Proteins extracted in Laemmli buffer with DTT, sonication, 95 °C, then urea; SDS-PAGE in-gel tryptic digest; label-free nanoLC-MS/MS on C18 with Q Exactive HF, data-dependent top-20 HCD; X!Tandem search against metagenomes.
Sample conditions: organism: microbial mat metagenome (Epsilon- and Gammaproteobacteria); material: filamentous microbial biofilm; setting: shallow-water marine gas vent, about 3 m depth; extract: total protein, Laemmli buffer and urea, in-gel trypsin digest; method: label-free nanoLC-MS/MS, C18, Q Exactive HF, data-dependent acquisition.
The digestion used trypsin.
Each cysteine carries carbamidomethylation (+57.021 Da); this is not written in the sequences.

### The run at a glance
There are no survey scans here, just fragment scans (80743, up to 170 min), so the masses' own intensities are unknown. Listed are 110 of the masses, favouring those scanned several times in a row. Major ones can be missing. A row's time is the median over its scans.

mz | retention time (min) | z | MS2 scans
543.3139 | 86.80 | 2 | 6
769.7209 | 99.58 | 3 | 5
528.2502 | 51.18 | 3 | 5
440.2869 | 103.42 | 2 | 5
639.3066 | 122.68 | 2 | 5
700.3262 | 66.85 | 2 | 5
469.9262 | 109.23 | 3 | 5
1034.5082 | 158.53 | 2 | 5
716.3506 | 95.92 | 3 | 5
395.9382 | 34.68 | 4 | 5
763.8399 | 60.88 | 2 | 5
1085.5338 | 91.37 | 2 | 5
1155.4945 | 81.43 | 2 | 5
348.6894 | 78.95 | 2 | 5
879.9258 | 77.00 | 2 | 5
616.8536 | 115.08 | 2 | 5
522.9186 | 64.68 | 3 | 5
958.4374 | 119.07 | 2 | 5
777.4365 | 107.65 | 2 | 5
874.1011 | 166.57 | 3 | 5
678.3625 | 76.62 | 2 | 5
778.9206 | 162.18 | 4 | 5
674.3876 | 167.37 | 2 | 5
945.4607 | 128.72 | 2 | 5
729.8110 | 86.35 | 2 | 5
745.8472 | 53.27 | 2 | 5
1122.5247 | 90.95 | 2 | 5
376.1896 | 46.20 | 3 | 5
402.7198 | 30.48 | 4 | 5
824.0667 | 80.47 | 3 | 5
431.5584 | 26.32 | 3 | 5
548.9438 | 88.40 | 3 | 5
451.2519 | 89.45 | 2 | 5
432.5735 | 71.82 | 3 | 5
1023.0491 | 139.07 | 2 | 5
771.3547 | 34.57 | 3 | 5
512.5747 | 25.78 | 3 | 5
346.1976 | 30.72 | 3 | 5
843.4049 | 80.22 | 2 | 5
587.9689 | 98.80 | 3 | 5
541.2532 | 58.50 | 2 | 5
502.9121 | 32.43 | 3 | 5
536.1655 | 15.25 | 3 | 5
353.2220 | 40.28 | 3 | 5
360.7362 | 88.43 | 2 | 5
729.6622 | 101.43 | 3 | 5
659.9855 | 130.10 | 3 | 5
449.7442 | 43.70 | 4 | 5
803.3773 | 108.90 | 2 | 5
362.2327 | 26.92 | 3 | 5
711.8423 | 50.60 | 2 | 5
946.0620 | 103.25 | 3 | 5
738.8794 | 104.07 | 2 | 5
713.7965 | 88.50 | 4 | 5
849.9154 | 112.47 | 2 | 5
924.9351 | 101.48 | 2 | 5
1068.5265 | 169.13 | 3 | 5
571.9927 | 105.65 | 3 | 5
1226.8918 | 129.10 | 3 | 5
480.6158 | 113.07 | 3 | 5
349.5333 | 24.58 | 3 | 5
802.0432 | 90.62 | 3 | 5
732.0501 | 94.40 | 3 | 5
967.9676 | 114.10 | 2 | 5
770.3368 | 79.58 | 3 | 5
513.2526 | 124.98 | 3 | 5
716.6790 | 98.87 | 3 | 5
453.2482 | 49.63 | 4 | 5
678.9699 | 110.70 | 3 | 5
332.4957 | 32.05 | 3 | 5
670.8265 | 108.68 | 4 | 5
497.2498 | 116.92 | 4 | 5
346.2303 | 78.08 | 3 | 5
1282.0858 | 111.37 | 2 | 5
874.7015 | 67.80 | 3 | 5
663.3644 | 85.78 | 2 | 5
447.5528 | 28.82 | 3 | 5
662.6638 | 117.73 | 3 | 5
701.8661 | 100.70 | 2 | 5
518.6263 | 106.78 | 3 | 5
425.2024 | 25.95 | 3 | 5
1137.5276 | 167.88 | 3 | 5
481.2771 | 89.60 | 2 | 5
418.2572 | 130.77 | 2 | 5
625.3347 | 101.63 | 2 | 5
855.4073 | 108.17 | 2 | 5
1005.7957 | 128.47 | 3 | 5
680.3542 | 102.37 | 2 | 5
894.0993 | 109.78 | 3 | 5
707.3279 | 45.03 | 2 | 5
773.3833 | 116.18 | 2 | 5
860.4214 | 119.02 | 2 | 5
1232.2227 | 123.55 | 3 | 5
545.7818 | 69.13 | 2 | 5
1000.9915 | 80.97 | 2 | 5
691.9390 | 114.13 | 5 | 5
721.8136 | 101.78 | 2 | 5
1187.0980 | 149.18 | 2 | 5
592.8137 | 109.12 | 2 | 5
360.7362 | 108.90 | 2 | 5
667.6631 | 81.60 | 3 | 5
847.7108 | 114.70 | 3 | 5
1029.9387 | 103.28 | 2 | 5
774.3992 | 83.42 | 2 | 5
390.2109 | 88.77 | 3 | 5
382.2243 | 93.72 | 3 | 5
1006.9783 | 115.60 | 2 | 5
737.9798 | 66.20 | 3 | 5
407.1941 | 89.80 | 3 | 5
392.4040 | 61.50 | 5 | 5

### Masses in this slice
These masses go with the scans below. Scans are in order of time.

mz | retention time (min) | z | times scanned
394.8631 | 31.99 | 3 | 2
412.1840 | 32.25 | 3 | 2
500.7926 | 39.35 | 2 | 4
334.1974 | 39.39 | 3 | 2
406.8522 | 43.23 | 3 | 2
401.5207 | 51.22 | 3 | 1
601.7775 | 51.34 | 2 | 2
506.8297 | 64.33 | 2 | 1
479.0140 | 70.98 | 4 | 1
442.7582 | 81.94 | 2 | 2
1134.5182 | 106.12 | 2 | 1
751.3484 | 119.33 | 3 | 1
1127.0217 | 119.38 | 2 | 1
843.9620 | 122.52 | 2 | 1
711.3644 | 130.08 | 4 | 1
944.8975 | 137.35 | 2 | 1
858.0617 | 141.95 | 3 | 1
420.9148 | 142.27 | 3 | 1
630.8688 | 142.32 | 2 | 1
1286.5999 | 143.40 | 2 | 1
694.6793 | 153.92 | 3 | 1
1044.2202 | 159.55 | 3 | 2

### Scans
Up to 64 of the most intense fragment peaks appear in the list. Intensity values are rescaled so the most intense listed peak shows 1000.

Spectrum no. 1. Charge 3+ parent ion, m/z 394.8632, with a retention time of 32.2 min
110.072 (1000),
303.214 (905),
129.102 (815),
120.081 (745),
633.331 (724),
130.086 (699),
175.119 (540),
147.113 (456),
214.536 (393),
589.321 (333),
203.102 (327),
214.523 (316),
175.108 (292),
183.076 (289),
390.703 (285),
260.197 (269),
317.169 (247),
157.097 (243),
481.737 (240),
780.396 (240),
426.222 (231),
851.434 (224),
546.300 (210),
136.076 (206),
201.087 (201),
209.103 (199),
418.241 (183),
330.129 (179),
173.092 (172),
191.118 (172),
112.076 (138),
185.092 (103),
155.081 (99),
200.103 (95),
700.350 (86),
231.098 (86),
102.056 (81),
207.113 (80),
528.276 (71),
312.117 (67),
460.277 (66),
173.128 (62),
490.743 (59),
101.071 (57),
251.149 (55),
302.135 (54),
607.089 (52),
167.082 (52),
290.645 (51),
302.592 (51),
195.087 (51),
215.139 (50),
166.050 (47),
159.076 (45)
ID: TTEAFSQDKR, confident
Assigned peaks: imm. Q (101.071), imm. E (102.056), imm. F (120.081), internal-EA-CO (173.092), a2 (175.108), y1 (175.119), internal-EA-H2O (183.076), b2-H2O (185.092), internal-EA (201.087), b2 (203.102), internal-TE (231.098), internal-TEA (302.135), y2 (303.214), y5 2+ (317.169), y6 2+ (390.703), y3 (418.241), y7 2+ (426.222), y8-H2O 2+ (481.737), y8 2+ (490.743), y4 (546.300), y5 (633.331), y6 (780.396), y7 (851.434)

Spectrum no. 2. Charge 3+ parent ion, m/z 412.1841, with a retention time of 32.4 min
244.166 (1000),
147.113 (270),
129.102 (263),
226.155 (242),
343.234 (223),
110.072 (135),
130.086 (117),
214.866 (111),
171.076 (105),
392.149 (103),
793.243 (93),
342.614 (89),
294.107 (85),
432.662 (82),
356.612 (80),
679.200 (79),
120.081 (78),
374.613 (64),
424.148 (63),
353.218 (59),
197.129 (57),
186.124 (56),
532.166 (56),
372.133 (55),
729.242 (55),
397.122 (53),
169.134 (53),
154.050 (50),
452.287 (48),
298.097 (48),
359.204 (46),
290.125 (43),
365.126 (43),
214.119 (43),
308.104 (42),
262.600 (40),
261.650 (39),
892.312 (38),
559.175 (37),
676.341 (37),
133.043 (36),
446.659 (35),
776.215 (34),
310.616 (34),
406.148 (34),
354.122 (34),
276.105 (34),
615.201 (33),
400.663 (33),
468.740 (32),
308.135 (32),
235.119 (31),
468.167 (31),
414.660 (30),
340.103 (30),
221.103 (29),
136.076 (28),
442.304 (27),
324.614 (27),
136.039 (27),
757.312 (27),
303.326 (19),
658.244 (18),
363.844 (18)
ID: SM(+15.99)HCM(+15.99)NVVPK, confident
Assigned peaks: imm. H (110.072), y1-H2O (129.102), y1-NH3 (130.086), imm. C(cam) (133.043), y1 (147.113), internal-VP-CO (169.134), b2-CH4SO (171.076), internal-NV-CO (186.124), internal-VP (197.129), internal-NV (214.119), y2-H2O (226.155), y2 (244.166), internal-HC (298.097), b3-CH4SO (308.135), b5 2+ (340.103), y3 (343.234), b3-H2O (354.122), b3 (372.133), b6 2+ (397.122), y4 (442.304), b7 2+ (446.659), b4-CH4SO (468.167), b4 (532.166), internal-HCM(+15.99)N (559.175), b5-CH4SO (615.201), b5 (679.200), b6-CH4SO (729.242), b6-NH3 (776.215), b6 (793.243), b7 (892.312)

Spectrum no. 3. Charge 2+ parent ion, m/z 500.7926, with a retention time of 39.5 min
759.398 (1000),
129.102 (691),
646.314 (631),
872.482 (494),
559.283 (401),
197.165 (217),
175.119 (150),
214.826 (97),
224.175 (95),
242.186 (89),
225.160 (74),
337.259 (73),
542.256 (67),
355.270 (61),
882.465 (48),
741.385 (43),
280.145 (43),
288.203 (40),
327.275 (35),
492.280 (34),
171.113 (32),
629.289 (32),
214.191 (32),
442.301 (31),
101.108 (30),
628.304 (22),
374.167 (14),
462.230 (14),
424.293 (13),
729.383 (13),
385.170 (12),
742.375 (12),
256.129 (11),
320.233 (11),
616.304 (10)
ID: KLISPASER, confident
Assigned peaks: a1 (101.108), y1 (175.119), a2 (214.191), b2-H2O (224.175), b2-NH3 (225.160), b2 (242.186), internal-SPA (256.129), y5 2+ (280.145), a3 (327.275), b3-H2O (337.259), b3 (355.270), y3-NH3 (374.167), internal-PASE (385.170), b4-H2O (424.293), b4 (442.301), y4 (462.230), parent-NH3 2+ (492.280), y5-NH3 (542.256), y5 (559.283), y6-H2O (628.304), y6-NH3 (629.289), y6 (646.314), y7-H2O (741.385), y7-NH3 (742.375), y7 (759.398), y8 (872.482)

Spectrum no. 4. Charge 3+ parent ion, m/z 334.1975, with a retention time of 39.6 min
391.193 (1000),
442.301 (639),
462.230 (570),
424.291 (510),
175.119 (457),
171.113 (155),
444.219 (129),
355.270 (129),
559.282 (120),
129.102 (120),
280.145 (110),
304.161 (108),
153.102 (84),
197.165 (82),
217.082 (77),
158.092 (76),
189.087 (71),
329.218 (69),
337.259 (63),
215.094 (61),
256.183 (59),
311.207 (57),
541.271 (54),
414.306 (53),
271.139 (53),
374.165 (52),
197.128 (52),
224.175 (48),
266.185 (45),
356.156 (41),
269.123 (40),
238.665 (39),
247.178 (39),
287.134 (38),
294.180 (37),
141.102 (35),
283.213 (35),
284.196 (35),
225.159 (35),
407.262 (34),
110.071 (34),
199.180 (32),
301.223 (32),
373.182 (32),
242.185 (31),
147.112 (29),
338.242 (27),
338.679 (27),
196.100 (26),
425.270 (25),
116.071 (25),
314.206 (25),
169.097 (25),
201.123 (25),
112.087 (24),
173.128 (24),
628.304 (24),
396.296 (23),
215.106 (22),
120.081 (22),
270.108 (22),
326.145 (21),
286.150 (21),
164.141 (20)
Same neutral mass as scan 3, at another charge and at about the same time. The peaks in common include that scan's b2, b3, b4, y1, y4, y5 and y5 2+.
ID: KLISPASER, confident
Assigned peaks: imm. R-NH3 (112.087), internal-PA-CO (141.102), y1-NH3 (158.092), internal-PA (169.097), internal-IS-CO (173.128), y1 (175.119), internal-SE-CO (189.087), y3 2+ (196.100), internal-IS (201.123), internal-SE (217.082), b2-H2O (224.175), b2-NH3 (225.159), b2 (242.185), y5-H2O 2+ (271.139), y5 2+ (280.145), y2-H2O (286.150), y2-NH3 (287.134), y2 (304.161), internal-LIS (314.206), b3-H2O (337.259), b3-NH3 (338.242), b3 (355.270), y3-H2O (373.182), y3-NH3 (374.165), y3 (391.193), a4 (414.306), b4-H2O (424.291), b4 (442.301), y4-H2O (444.219), y4 (462.230), y5-H2O (541.271), y5 (559.282), y6-H2O (628.304)

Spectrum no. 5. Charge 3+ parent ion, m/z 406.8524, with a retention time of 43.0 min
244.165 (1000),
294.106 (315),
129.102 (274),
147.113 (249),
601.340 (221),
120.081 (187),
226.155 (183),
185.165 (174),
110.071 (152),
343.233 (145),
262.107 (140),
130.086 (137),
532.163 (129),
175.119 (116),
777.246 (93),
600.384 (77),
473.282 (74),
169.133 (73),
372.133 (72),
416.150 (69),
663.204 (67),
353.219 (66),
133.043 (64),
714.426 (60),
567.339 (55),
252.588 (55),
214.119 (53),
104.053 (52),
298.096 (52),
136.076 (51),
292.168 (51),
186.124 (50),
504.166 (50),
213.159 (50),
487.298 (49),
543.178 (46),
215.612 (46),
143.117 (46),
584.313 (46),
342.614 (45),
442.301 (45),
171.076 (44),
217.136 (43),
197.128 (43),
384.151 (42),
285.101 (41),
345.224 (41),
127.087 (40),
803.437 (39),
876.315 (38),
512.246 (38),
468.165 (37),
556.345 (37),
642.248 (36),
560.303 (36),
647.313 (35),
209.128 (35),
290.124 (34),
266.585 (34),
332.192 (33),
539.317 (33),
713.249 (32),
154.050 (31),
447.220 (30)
Compared with scan 2, the neutral mass is about 16.00 Da lighter. Recurring here: that scan's b3, b4, y1, y2, y3 and y4. Shifted by that mass: that scan's b5 to 663.204, b6 to 777.246, b7 to 876.315.
ID: SM(+15.99)HCMNVVPK, confident
Assigned peaks: imm. M (104.053), imm. H (110.071), y1-H2O (129.102), y1-NH3 (130.086), imm. C(cam) (133.043), y1 (147.113), b2-CH4SO (171.076), y2-H2O (226.155), y2 (244.165), b4 2+ (266.585), y3 (343.233), b3 (372.133), y4 (442.301), b4-CH4SO (468.165), a4 (504.166), b4 (532.163), y5-NH3 (539.317), internal-HCMN (543.178), y5 (556.345), b5 (663.204), b6-CH4SO (713.249), b6 (777.246), b7 (876.315)

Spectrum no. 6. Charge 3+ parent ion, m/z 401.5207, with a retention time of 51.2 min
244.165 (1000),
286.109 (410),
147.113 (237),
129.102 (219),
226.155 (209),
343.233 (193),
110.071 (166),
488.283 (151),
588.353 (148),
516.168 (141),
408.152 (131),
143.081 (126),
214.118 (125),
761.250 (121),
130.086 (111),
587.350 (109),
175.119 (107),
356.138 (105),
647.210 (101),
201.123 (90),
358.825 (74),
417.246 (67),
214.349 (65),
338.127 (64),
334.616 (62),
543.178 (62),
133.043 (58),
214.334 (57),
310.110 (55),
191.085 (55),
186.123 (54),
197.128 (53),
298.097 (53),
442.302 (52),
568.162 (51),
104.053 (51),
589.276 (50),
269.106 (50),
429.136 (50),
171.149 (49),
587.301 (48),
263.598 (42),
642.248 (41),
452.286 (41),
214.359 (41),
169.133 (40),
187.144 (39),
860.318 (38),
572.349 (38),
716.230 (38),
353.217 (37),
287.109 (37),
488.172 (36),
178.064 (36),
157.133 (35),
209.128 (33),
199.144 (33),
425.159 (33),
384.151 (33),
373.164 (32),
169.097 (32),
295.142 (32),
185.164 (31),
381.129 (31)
Relative to scan 5, this peptide measures about 16.00 Da lighter. Shared peaks include that scan's y1, y2, y3 and y4. Moved by the same mass: scan 5's b3 to 356.138, b4 to 516.168, b5 to 647.210, b6 to 761.250, b7 to 860.318.
ID: SMHCMNVVPK, confident
Assigned peaks: imm. M (104.053), imm. H (110.071), y1-H2O (129.102), y1-NH3 (130.086), imm. C(cam) (133.043), y1 (147.113), internal-VP-CO (169.133), internal-VV-CO (171.149), internal-NV-CO (186.123), a2 (191.085), internal-VP (197.128), internal-VV (199.144), internal-NV (214.118), y2-H2O (226.155), y2 (244.165), internal-MH (269.106), internal-HC (298.097), b3-H2O (338.127), y3 (343.233), b3 (356.138), b6 2+ (381.129), internal-MHC (429.136), y4 (442.302), a4 (488.172), b4 (516.168), internal-HCMN (543.178), b5 (647.210), b6 (761.250), b7 (860.318)

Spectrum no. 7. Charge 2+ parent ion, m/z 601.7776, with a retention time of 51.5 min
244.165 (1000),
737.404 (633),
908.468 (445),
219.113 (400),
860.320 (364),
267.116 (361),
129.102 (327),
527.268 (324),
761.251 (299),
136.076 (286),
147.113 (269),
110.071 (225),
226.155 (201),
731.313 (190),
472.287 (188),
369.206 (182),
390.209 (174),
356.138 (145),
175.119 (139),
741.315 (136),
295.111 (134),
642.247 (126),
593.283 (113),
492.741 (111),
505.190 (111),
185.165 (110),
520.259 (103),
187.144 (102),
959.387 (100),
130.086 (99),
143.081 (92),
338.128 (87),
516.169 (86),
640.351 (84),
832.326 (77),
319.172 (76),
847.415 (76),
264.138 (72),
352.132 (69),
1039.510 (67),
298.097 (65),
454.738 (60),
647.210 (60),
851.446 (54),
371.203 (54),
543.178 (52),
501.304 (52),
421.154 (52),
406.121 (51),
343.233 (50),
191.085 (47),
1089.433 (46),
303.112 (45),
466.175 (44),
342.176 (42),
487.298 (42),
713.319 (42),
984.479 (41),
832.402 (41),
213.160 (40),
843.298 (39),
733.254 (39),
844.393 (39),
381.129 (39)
Same neutral mass as scan 6, at another charge and at about the same time. The peaks in common include scan 6's b4, b5, b6, b6 2+, b7, y1, y2 and y3.
ID: SMHCMNVVPK, confident
Assigned peaks: imm. H (110.071), y1-H2O (129.102), y1-NH3 (130.086), y1 (147.113), a2 (191.085), y2-H2O (226.155), y2 (244.165), b3-H2O (338.128), y3 (343.233), b3 (356.138), b6 2+ (381.129), internal-CMN (406.121), y8 2+ (492.741), internal-CMNV (505.190), b4 (516.169), internal-HCMN (543.178), b5 (647.210), a6 (733.254), b6 (761.251), a7 (832.326), b7-NH3 (843.298), y7 (847.415), b7 (860.320), b8 (959.387), y8 (984.479)

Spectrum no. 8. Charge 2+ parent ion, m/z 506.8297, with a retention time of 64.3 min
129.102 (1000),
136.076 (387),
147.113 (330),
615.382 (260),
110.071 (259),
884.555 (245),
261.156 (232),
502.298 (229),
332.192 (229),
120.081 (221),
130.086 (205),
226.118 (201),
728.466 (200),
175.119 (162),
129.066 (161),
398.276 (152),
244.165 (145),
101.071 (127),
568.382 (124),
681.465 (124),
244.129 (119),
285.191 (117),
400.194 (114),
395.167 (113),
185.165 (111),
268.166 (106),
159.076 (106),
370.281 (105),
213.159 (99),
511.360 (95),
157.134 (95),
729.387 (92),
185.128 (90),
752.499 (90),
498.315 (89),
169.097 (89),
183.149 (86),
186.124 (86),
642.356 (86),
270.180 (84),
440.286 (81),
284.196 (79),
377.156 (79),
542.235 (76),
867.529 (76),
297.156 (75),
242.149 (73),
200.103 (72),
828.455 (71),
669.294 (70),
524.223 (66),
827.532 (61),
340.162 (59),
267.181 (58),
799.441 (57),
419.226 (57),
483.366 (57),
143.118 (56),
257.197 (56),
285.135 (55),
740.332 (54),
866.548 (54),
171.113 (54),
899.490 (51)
ID: KGVILGIANK, confident
Assigned peaks: y1-H2O (129.102), y1-NH3 (130.086), internal-LG-CO (143.118), y1 (147.113), internal-IA-CO (157.134), b2-NH3 (169.097), internal-LG (171.113), internal-IA (185.128), internal-VI-CO (185.165), b2 (186.124), internal-VI (213.159), internal-GIA (242.149), y2-NH3 (244.129), a3 (257.197), y2 (261.156), b3-H2O (267.181), b3-NH3 (268.166), internal-GVI (270.180), internal-ILG (284.196), b3 (285.191), y3 (332.192), a4 (370.281), b4 (398.276), a5 (483.366), parent-NH3 2+ (498.315), y5 (502.298), b5 (511.360), b6 (568.382), y6 (615.382), b7 (681.465), y7 (728.466), b8 (752.499), y8 (827.532), b9 (866.548), y9-NH3 (867.529), y9 (884.555)

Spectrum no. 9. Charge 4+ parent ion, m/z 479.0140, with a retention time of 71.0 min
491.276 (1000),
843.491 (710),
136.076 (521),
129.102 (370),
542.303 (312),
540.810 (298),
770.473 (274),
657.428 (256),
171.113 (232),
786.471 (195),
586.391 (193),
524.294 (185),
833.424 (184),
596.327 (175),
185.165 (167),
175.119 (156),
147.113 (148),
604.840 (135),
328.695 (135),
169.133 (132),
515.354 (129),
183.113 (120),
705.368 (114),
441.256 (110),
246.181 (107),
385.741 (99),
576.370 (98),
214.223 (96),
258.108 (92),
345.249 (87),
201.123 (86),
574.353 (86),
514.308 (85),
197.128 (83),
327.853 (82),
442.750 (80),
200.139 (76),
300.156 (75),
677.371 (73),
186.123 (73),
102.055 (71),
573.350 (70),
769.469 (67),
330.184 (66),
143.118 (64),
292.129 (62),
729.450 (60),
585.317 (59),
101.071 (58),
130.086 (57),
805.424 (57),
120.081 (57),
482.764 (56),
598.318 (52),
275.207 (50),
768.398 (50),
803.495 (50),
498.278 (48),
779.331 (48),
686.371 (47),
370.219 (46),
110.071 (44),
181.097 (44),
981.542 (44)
ID: RVGGATYQVPVEVRPER, confident
Assigned peaks: imm. Q (101.071), imm. E (102.055), b2-NH3 2+ (120.081), imm. Y (136.076), internal-VP-CO (169.133), y1 (175.119), internal-VP (197.128), internal-YQ (292.129), y8 3+ (327.853), y5 2+ (328.695), b4 (370.219), b5 (441.256), y7 2+ (442.750), y8-NH3 2+ (482.764), y8 2+ (491.276), a6 (514.308), b6-H2O (524.294), y9 2+ (540.810), b6 (542.303), y10-NH3 2+ (596.327), y10 2+ (604.840), y11-H2O 2+ (677.371), y11 2+ (686.371), b7 (705.368), y6-NH3 (768.398), a8 (805.424), b8 (833.424), y8 (981.542)
Likely also present: IGEAAGLVVK, 2+, precursor 478.79. Ions: y1 (147.113), b2 (171.113), y2 (246.181), b3 (300.156), y3 (345.249), y5 (515.354), y6 (586.391), y7 (657.428), y8 (786.471), y9 (843.491)

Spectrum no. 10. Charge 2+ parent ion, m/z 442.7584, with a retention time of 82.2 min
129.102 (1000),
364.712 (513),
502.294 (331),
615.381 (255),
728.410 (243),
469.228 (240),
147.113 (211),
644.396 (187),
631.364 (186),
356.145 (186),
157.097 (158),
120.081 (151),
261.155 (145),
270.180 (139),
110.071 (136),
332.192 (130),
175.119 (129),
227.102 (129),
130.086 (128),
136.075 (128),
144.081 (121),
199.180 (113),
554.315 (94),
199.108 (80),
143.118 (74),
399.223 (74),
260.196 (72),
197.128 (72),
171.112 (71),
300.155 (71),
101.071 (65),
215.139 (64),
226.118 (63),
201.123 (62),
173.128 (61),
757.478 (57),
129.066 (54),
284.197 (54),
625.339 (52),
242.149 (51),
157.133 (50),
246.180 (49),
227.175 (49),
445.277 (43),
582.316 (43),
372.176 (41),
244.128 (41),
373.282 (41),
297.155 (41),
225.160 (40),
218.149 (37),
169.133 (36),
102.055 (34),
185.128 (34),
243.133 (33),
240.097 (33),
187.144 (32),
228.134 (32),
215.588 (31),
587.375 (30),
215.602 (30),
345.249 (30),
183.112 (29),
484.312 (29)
ID: no peptide assigned

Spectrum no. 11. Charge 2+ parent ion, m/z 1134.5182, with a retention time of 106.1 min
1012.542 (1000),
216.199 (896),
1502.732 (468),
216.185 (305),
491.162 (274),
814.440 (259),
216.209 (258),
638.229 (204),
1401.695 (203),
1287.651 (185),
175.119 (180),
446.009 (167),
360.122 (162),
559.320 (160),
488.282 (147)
ID: not identified

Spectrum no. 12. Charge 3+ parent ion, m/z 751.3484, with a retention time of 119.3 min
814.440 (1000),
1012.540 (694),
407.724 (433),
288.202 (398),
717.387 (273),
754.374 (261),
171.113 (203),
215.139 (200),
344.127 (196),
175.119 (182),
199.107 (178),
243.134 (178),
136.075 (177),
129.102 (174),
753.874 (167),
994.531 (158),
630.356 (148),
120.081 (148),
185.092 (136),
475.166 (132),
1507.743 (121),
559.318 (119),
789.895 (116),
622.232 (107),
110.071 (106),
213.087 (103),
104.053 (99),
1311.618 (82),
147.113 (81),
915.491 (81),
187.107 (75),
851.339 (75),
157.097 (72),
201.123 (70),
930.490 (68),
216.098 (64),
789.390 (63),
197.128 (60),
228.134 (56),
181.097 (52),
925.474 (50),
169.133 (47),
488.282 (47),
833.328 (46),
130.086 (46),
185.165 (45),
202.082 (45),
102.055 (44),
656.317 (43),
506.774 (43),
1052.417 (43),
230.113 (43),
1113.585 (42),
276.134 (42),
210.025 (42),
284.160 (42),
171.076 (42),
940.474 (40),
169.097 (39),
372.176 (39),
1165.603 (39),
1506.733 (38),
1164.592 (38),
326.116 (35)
ID: DPMM(+15.99)FQTNSATPTPSAAAEIR, confident
Assigned peaks: imm. E (102.055), imm. M (104.053), imm. F (120.081), internal-TP-CO (171.113), y1 (175.119), internal-TP-H2O (181.097), a2 (185.092), internal-TP (199.107), internal-NS (202.082), b2 (213.087), internal-EI-CO (215.139), internal-TN (216.098), internal-QT (230.113), internal-EI (243.134), internal-FQ (276.134), y2 (288.202), b3-H2O (326.116), b3 (344.127), y8 2+ (407.724), y4 (488.282), y10 2+ (506.774), y5 (559.318), y6 (630.356), y7 (717.387), y8 (814.440), y9 (915.491), y10-H2O (994.531), y10 (1012.540), y11 (1113.585)

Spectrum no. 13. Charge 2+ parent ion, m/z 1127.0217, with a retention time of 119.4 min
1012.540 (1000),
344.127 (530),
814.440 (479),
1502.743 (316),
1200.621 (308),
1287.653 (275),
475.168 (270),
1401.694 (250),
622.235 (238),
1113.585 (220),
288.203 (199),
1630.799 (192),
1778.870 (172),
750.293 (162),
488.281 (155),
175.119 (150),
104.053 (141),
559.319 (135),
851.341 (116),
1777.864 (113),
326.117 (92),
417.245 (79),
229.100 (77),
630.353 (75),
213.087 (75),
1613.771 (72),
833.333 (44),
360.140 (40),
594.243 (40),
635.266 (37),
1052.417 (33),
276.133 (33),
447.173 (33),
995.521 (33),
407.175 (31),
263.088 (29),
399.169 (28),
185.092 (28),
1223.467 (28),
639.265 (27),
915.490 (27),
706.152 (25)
ID: DPMMFQTNSATP(+15.99)TPSAAAEIR at M+1, confident
Assigned peaks: imm. M (104.053), y1 (175.119), a2 (185.092), b2 (213.087), internal-PM (229.100), internal-MM (263.088), internal-FQ (276.133), y2 (288.203), b3-H2O (326.117), b3 (344.127), internal-PMM (360.140), internal-MFQ (407.175), y3 (417.245), a4 (447.173), b4 (475.168), y4 (488.281), y5 (559.319), a5 (594.243), b5 (622.235), y6 (630.353), internal-PMMFQ (635.266), b6 (750.293), y8 (814.440), b7-H2O (833.333), b7 (851.341), y9 (915.490), b9 (1052.417), y12 (1200.621), y13 (1287.653), y14 (1401.694), y15 (1502.743), y16-NH3 (1613.771), y16 (1630.799), y17 (1777.864), y17 isotope (1778.870)

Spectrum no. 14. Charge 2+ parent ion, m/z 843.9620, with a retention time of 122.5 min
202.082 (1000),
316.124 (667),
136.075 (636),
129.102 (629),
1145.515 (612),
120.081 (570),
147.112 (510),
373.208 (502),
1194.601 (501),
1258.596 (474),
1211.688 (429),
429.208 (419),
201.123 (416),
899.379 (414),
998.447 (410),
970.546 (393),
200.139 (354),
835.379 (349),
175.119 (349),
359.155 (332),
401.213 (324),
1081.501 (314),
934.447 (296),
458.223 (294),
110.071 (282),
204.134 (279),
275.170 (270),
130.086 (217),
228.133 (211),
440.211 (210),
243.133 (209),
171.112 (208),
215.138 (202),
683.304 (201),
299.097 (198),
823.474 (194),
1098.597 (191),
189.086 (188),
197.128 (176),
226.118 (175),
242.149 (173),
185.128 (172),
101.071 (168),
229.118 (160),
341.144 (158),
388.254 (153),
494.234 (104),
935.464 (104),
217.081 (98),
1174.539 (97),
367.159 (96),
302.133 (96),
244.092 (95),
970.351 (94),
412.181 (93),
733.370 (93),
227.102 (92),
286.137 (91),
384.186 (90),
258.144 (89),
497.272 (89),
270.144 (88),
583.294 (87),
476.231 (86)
ID: TSSTVIQFGHQILAGK, confident
Assigned peaks: imm. Q (101.071), imm. H (110.071), imm. F (120.081), y1-H2O (129.102), y1-NH3 (130.086), y1 (147.112), b2 (189.086), y2 (204.134), internal-LAG (242.149), y3-NH3 (258.144), y3 (275.170), b4-H2O (359.155), y4 (388.254), b5-H2O (458.223), b5 (476.231), y8 (823.474), y9 (970.546), y10 (1098.597), y11 (1211.688)

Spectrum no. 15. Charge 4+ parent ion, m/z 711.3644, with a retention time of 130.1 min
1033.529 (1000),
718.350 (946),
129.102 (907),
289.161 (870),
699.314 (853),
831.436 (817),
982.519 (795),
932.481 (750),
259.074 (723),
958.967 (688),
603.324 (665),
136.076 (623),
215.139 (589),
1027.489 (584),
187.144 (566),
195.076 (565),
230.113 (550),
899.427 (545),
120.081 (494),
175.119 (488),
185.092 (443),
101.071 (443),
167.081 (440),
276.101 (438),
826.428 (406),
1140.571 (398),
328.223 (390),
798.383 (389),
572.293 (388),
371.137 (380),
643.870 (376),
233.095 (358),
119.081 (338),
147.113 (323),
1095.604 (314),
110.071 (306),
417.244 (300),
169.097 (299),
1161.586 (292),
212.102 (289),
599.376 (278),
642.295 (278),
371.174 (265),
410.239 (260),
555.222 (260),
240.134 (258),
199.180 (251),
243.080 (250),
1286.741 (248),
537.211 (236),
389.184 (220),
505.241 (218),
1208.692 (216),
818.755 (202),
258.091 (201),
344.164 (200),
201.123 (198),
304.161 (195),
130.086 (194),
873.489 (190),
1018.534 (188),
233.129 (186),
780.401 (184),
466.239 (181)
ID: QM(+15.99)IPALQKPSYANMIIQTVGHTDNR, confident
Assigned peaks: a1 (101.071), imm. H (110.071), imm. Y (136.076), y1 (175.119), b2-CH4SO (212.102), b2-H2O (258.091), b2-NH3 (259.074), b2 (276.101), y2 (289.161), b3-H2O (371.174), b3 (389.184), internal-PALQ (410.239), y4 (505.241), y5 (642.295), y6 (699.314), b7-H2O (780.401), y7 (798.383), y22 3+ (818.755), y8 (899.427), y17 2+ (958.967), y9 (1027.489), y10 (1140.571)

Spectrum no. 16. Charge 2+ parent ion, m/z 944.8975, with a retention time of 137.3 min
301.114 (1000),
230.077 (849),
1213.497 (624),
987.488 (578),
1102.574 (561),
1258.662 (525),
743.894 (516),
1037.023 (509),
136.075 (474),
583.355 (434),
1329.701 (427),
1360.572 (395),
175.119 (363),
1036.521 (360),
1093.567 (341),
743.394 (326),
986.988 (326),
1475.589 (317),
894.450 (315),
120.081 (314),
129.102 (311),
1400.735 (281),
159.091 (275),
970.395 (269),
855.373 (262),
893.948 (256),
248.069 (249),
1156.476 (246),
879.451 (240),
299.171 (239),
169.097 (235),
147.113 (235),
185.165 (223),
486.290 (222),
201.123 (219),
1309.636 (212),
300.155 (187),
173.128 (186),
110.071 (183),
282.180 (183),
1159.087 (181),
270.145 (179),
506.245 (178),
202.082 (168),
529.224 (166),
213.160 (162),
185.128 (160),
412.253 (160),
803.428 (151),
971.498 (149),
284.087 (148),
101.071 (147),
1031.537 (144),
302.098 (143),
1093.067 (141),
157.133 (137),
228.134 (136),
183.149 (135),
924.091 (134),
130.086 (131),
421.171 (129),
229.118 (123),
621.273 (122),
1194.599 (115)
ID: NDALDFGWDSFDEETK, confident
Assigned peaks: imm. F (120.081), y1-H2O (129.102), y1-NH3 (130.086), y1 (147.113), imm. W (159.091), a2 (202.082), b2 (230.077), b3-NH3 (284.087), internal-DAL (300.155), b3 (301.114), y4 (506.245), b5 (529.224), y5 (621.273), y7 (855.373), y8 (970.395), y9 (1156.476), y10 (1213.497), y11 (1360.572), y12 (1475.589)

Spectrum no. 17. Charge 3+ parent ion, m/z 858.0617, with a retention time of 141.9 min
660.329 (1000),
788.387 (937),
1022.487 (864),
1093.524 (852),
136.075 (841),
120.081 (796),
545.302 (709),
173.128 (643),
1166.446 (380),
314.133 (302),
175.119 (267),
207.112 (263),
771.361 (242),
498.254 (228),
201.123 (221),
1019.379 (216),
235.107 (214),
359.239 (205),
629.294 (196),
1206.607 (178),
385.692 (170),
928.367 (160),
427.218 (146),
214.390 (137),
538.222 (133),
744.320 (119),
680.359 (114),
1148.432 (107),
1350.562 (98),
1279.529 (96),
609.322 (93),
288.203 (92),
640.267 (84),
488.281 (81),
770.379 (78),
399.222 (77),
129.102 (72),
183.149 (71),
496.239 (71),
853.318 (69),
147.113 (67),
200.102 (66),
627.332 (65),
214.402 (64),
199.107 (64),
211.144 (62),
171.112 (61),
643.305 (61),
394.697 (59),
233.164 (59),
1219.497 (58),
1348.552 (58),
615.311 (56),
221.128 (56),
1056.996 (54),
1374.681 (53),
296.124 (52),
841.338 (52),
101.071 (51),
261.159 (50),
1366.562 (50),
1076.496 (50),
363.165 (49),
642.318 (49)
ID: SIPVDLAM(+15.99)DDCFVAYAQN(+0.98)GEALR, probable
Assigned peaks: imm. Q (101.071), imm. F (120.081), imm. Y (136.075), internal-VA (171.112), a2 (173.128), y1 (175.119), internal-IP-CO (183.149), internal-AQ (200.102), b2 (201.123), internal-AY-CO (207.112), internal-IP (211.144), internal-AY (235.107), y2 (288.203), y3 (359.239), internal-YAQ (363.165), y7-H2O 2+ (385.692), y7 2+ (394.697), internal-VDLA (399.222), y4 (488.281), y5 (545.302), y6-H2O (642.318), y6-NH3 (643.305), y6 (660.329), y7-H2O (770.379), y7-NH3 (771.361), y7 (788.387), y9 (1022.487), y10-NH3 (1076.496), y10 (1093.524)

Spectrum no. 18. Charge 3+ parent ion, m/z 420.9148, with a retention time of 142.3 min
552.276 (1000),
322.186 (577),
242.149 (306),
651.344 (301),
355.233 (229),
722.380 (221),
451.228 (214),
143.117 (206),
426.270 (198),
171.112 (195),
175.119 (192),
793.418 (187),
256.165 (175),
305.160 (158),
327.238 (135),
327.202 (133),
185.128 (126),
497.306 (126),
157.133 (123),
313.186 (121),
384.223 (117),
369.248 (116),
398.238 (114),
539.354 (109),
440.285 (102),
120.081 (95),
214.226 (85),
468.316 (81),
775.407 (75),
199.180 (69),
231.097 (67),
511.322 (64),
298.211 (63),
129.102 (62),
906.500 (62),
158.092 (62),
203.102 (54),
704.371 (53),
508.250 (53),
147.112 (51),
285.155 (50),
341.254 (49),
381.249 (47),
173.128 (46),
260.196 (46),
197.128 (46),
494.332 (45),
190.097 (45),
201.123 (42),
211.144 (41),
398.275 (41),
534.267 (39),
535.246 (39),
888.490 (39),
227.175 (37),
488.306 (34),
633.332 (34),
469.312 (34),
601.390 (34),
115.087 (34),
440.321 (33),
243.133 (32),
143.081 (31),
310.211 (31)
ID: VAAIIAAVTEFR, confident
Assigned peaks: internal-AA-CO (115.087), imm. F (120.081), internal-AA (143.081), a2 (143.117), internal-AI-CO (157.133), y1-NH3 (158.092), b2 (171.112), internal-VT-CO (173.128), y1 (175.119), internal-AI (185.128), internal-II-CO (199.180), internal-VT (201.123), internal-TE-CO (203.102), internal-II (227.175), internal-TE (231.097), b3 (242.149), internal-AAI (256.165), internal-AII (298.211), y2-NH3 (305.160), y2 (322.186), a4 (327.238), b4 (355.233), internal-AAII (369.248), a5 (440.321), y3 (451.228), b5 (468.316), y4-H2O (534.267), y4-NH3 (535.246), b6 (539.354), y4 (552.276), y5-H2O (633.332), y5 (651.344), y6-H2O (704.371), y6 (722.380), y7-H2O (775.407), y7 (793.418), y8-H2O (888.490), y8 (906.500)

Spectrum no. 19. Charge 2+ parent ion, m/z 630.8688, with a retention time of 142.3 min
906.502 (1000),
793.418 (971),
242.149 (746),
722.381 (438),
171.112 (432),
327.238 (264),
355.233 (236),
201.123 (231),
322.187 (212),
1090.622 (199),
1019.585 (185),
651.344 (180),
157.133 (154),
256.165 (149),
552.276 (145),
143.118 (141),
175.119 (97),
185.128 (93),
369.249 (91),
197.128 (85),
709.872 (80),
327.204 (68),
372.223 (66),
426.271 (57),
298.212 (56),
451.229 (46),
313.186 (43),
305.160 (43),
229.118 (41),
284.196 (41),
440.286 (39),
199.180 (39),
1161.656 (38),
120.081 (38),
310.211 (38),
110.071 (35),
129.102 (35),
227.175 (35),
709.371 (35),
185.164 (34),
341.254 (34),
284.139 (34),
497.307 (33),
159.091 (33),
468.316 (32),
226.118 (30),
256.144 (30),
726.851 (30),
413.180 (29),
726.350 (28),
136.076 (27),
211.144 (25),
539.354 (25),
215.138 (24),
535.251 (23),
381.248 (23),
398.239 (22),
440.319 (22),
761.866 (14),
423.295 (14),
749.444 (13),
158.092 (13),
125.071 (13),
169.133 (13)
The same neutral mass as scan 18, in a different charge state and at about the same time. The peaks in common include scan 18's y1, y2, y3, y4, y5, y6, y7 and y8.
ID: VAAIIAAVTEFR, confident
Assigned peaks: imm. F (120.081), a2 (143.118), internal-AI-CO (157.133), y1-NH3 (158.092), b2 (171.112), y1 (175.119), internal-AI (185.128), internal-II-CO (199.180), internal-VT (201.123), internal-II (227.175), b3 (242.149), internal-AAI (256.165), internal-AII (298.212), y2-NH3 (305.160), y2 (322.187), a4 (327.238), b4 (355.233), internal-AAII (369.249), a5 (440.319), y3 (451.229), b5 (468.316), y4-NH3 (535.251), b6 (539.354), y4 (552.276), y5 (651.344), y6 (722.381), y7 (793.418), y8 (906.502), y9 (1019.585), y10 (1090.622), y11 (1161.656)

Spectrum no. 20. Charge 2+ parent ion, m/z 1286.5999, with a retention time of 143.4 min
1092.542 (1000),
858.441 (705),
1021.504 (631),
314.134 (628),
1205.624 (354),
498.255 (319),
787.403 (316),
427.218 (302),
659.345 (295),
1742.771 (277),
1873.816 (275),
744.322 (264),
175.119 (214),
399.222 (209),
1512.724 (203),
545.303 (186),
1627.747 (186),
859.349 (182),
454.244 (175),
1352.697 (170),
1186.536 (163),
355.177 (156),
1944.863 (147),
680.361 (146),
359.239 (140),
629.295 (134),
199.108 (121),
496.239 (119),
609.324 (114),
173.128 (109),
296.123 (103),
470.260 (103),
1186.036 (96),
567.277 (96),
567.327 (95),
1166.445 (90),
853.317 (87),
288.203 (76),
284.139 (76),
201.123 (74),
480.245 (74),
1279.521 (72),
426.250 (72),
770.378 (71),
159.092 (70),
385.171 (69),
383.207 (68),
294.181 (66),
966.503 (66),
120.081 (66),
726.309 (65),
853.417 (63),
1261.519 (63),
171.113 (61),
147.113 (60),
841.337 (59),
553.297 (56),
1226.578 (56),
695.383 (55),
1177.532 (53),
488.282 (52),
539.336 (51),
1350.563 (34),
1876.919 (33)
ID: SIPVDLAM(+15.99)DDCFVAYAQNGEALR at M+1, confident
Assigned peaks: imm. F (120.081), a2 (173.128), y1 (175.119), b2 (201.123), y2 (288.203), y3 (359.239), internal-VDLA (399.222), y4 (488.282), y5 (545.303), y6 (659.345), y7-NH3 (770.378), y7 (787.403), y8 (858.441), y9 (1021.504), y10 (1092.542), y21-NH3 2+ (1177.532), y21 2+ (1186.036), y21 2+ isotope (1186.536)

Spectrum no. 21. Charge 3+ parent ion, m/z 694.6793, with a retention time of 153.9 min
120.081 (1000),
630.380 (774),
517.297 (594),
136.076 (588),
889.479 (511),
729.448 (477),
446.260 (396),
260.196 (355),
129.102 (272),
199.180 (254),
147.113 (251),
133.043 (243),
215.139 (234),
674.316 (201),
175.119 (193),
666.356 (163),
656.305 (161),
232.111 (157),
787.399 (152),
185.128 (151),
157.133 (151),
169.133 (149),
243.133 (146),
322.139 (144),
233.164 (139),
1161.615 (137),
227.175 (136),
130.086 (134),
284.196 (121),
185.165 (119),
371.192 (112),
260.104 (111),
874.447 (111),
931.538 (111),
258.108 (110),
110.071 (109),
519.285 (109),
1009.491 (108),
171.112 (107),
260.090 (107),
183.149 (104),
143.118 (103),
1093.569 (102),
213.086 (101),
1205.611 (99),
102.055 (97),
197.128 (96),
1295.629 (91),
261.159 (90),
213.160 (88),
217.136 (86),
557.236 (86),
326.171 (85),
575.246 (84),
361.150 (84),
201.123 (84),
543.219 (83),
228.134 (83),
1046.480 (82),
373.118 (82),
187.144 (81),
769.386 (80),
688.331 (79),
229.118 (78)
ID: VACETLLSN(+0.98)GFCVIAGELK, confident
Assigned peaks: imm. E (102.055), imm. F (120.081), y1-H2O (129.102), y1-NH3 (130.086), imm. C(cam) (133.043), a2 (143.118), y1 (147.113), internal-IA-CO (157.133), b2 (171.112), internal-IA (185.128), internal-VI-CO (185.165), internal-TL-CO (187.144), internal-TL-H2O (197.128), internal-LL-CO (199.180), internal-LS (201.123), internal-VI (213.160), internal-TL (215.139), internal-LL (227.175), internal-CV-CO (232.111), internal-EL (243.133), internal-AGE (258.108), internal-CV (260.104), y2 (260.196), internal-VIA (284.196), internal-IAGE (371.192), y4 (446.260), y5 (517.297), b5-H2O (543.219), y6 (630.380), b6-H2O (656.305), b6 (674.316), y7 (729.448), b7-H2O (769.386), b7 (787.399), y8 (889.479), b10 (1046.480), y10 (1093.569), y12 (1295.629)

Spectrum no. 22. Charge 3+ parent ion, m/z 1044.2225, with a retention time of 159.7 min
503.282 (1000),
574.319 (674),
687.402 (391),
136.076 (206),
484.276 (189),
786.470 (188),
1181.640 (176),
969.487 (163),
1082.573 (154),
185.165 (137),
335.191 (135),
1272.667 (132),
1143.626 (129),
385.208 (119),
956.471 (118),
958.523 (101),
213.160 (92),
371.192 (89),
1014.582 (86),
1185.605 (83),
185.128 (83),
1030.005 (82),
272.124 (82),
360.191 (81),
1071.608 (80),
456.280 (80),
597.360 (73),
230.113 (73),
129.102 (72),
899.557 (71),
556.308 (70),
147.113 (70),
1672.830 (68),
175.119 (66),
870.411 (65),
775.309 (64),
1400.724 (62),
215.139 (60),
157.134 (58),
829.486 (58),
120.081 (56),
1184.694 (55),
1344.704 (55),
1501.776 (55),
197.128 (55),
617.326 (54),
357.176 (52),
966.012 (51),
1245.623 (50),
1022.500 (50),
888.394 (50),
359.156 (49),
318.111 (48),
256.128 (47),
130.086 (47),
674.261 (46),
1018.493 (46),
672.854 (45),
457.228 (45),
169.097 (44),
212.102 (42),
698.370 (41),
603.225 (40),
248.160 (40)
ID: VVDGIIQDEIVYLTATQEEDLVIAPASTK, likely; or VIDGVIQDEIVYLTATQEEDLVIAPASTK, unlikely
Assigned peaks (first sequence): y1-H2O (129.102), y1-NH3 (130.086), imm. Y (136.076), y1 (147.113), internal-IA-CO (157.134), internal-AP (169.097), internal-IA (185.128), internal-IV-CO (185.165), internal-LT-H2O (197.128), internal-TQ-H2O (212.102), internal-IV (213.160), internal-LT (215.139), internal-TQ (230.113), y2 (248.160), internal-PAS (256.128), internal-VDG (272.124), y3 (335.191), internal-IQD (357.176), internal-TQE (359.156), b4 (371.192), internal-VDGI (385.208), a5 (456.280), internal-DEIV (457.228), b5 (484.276), y5 (503.282), y6-H2O (556.308), y6 (574.319), b6 (597.360), y7 (687.402), y8 (786.470), y9 (899.557), b9 (969.487), y10 (1014.582), b10 (1082.573), y11 (1143.626), b11 (1181.640), y12 (1272.667), b12 (1344.704), y13 (1400.724), y14 (1501.776)

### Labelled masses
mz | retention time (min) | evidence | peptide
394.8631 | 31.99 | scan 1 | TTEAFSQDKR
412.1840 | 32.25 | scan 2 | SM(+15.99)HCM(+15.99)NVVPK
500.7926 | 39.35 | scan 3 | KLISPASER
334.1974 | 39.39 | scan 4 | KLISPASER
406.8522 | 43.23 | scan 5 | SM(+15.99)HCMNVVPK
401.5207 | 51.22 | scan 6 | SMHCMNVVPK
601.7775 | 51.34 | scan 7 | SMHCMNVVPK
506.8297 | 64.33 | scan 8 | KGVILGIANK
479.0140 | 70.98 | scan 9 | RVGGATYQVPVEVRPER
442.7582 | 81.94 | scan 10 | unknown
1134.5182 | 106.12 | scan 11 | unknown
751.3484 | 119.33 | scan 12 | DPMM(+15.99)FQTNSATPTPSAAAEIR
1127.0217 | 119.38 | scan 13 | DPMMFQTNSATP(+15.99)TPSAAAEIR at M+1
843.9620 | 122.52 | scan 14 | TSSTVIQFGHQILAGK
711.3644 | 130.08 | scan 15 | QM(+15.99)IPALQKPSYANMIIQTVGHTDNR
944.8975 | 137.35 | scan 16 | NDALDFGWDSFDEETK
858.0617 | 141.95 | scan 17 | SIPVDLAM(+15.99)DDCFVAYAQN(+0.98)GEALR
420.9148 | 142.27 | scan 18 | VAAIIAAVTEFR
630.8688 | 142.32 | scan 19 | VAAIIAAVTEFR
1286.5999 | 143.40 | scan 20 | SIPVDLAM(+15.99)DDCFVAYAQNGEALR at M+1
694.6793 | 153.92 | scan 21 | VACETLLSN(+0.98)GFCVIAGELK
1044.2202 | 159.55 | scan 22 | VVDGIIQDEIVYLTATQEEDLVIAPASTK (uncertain)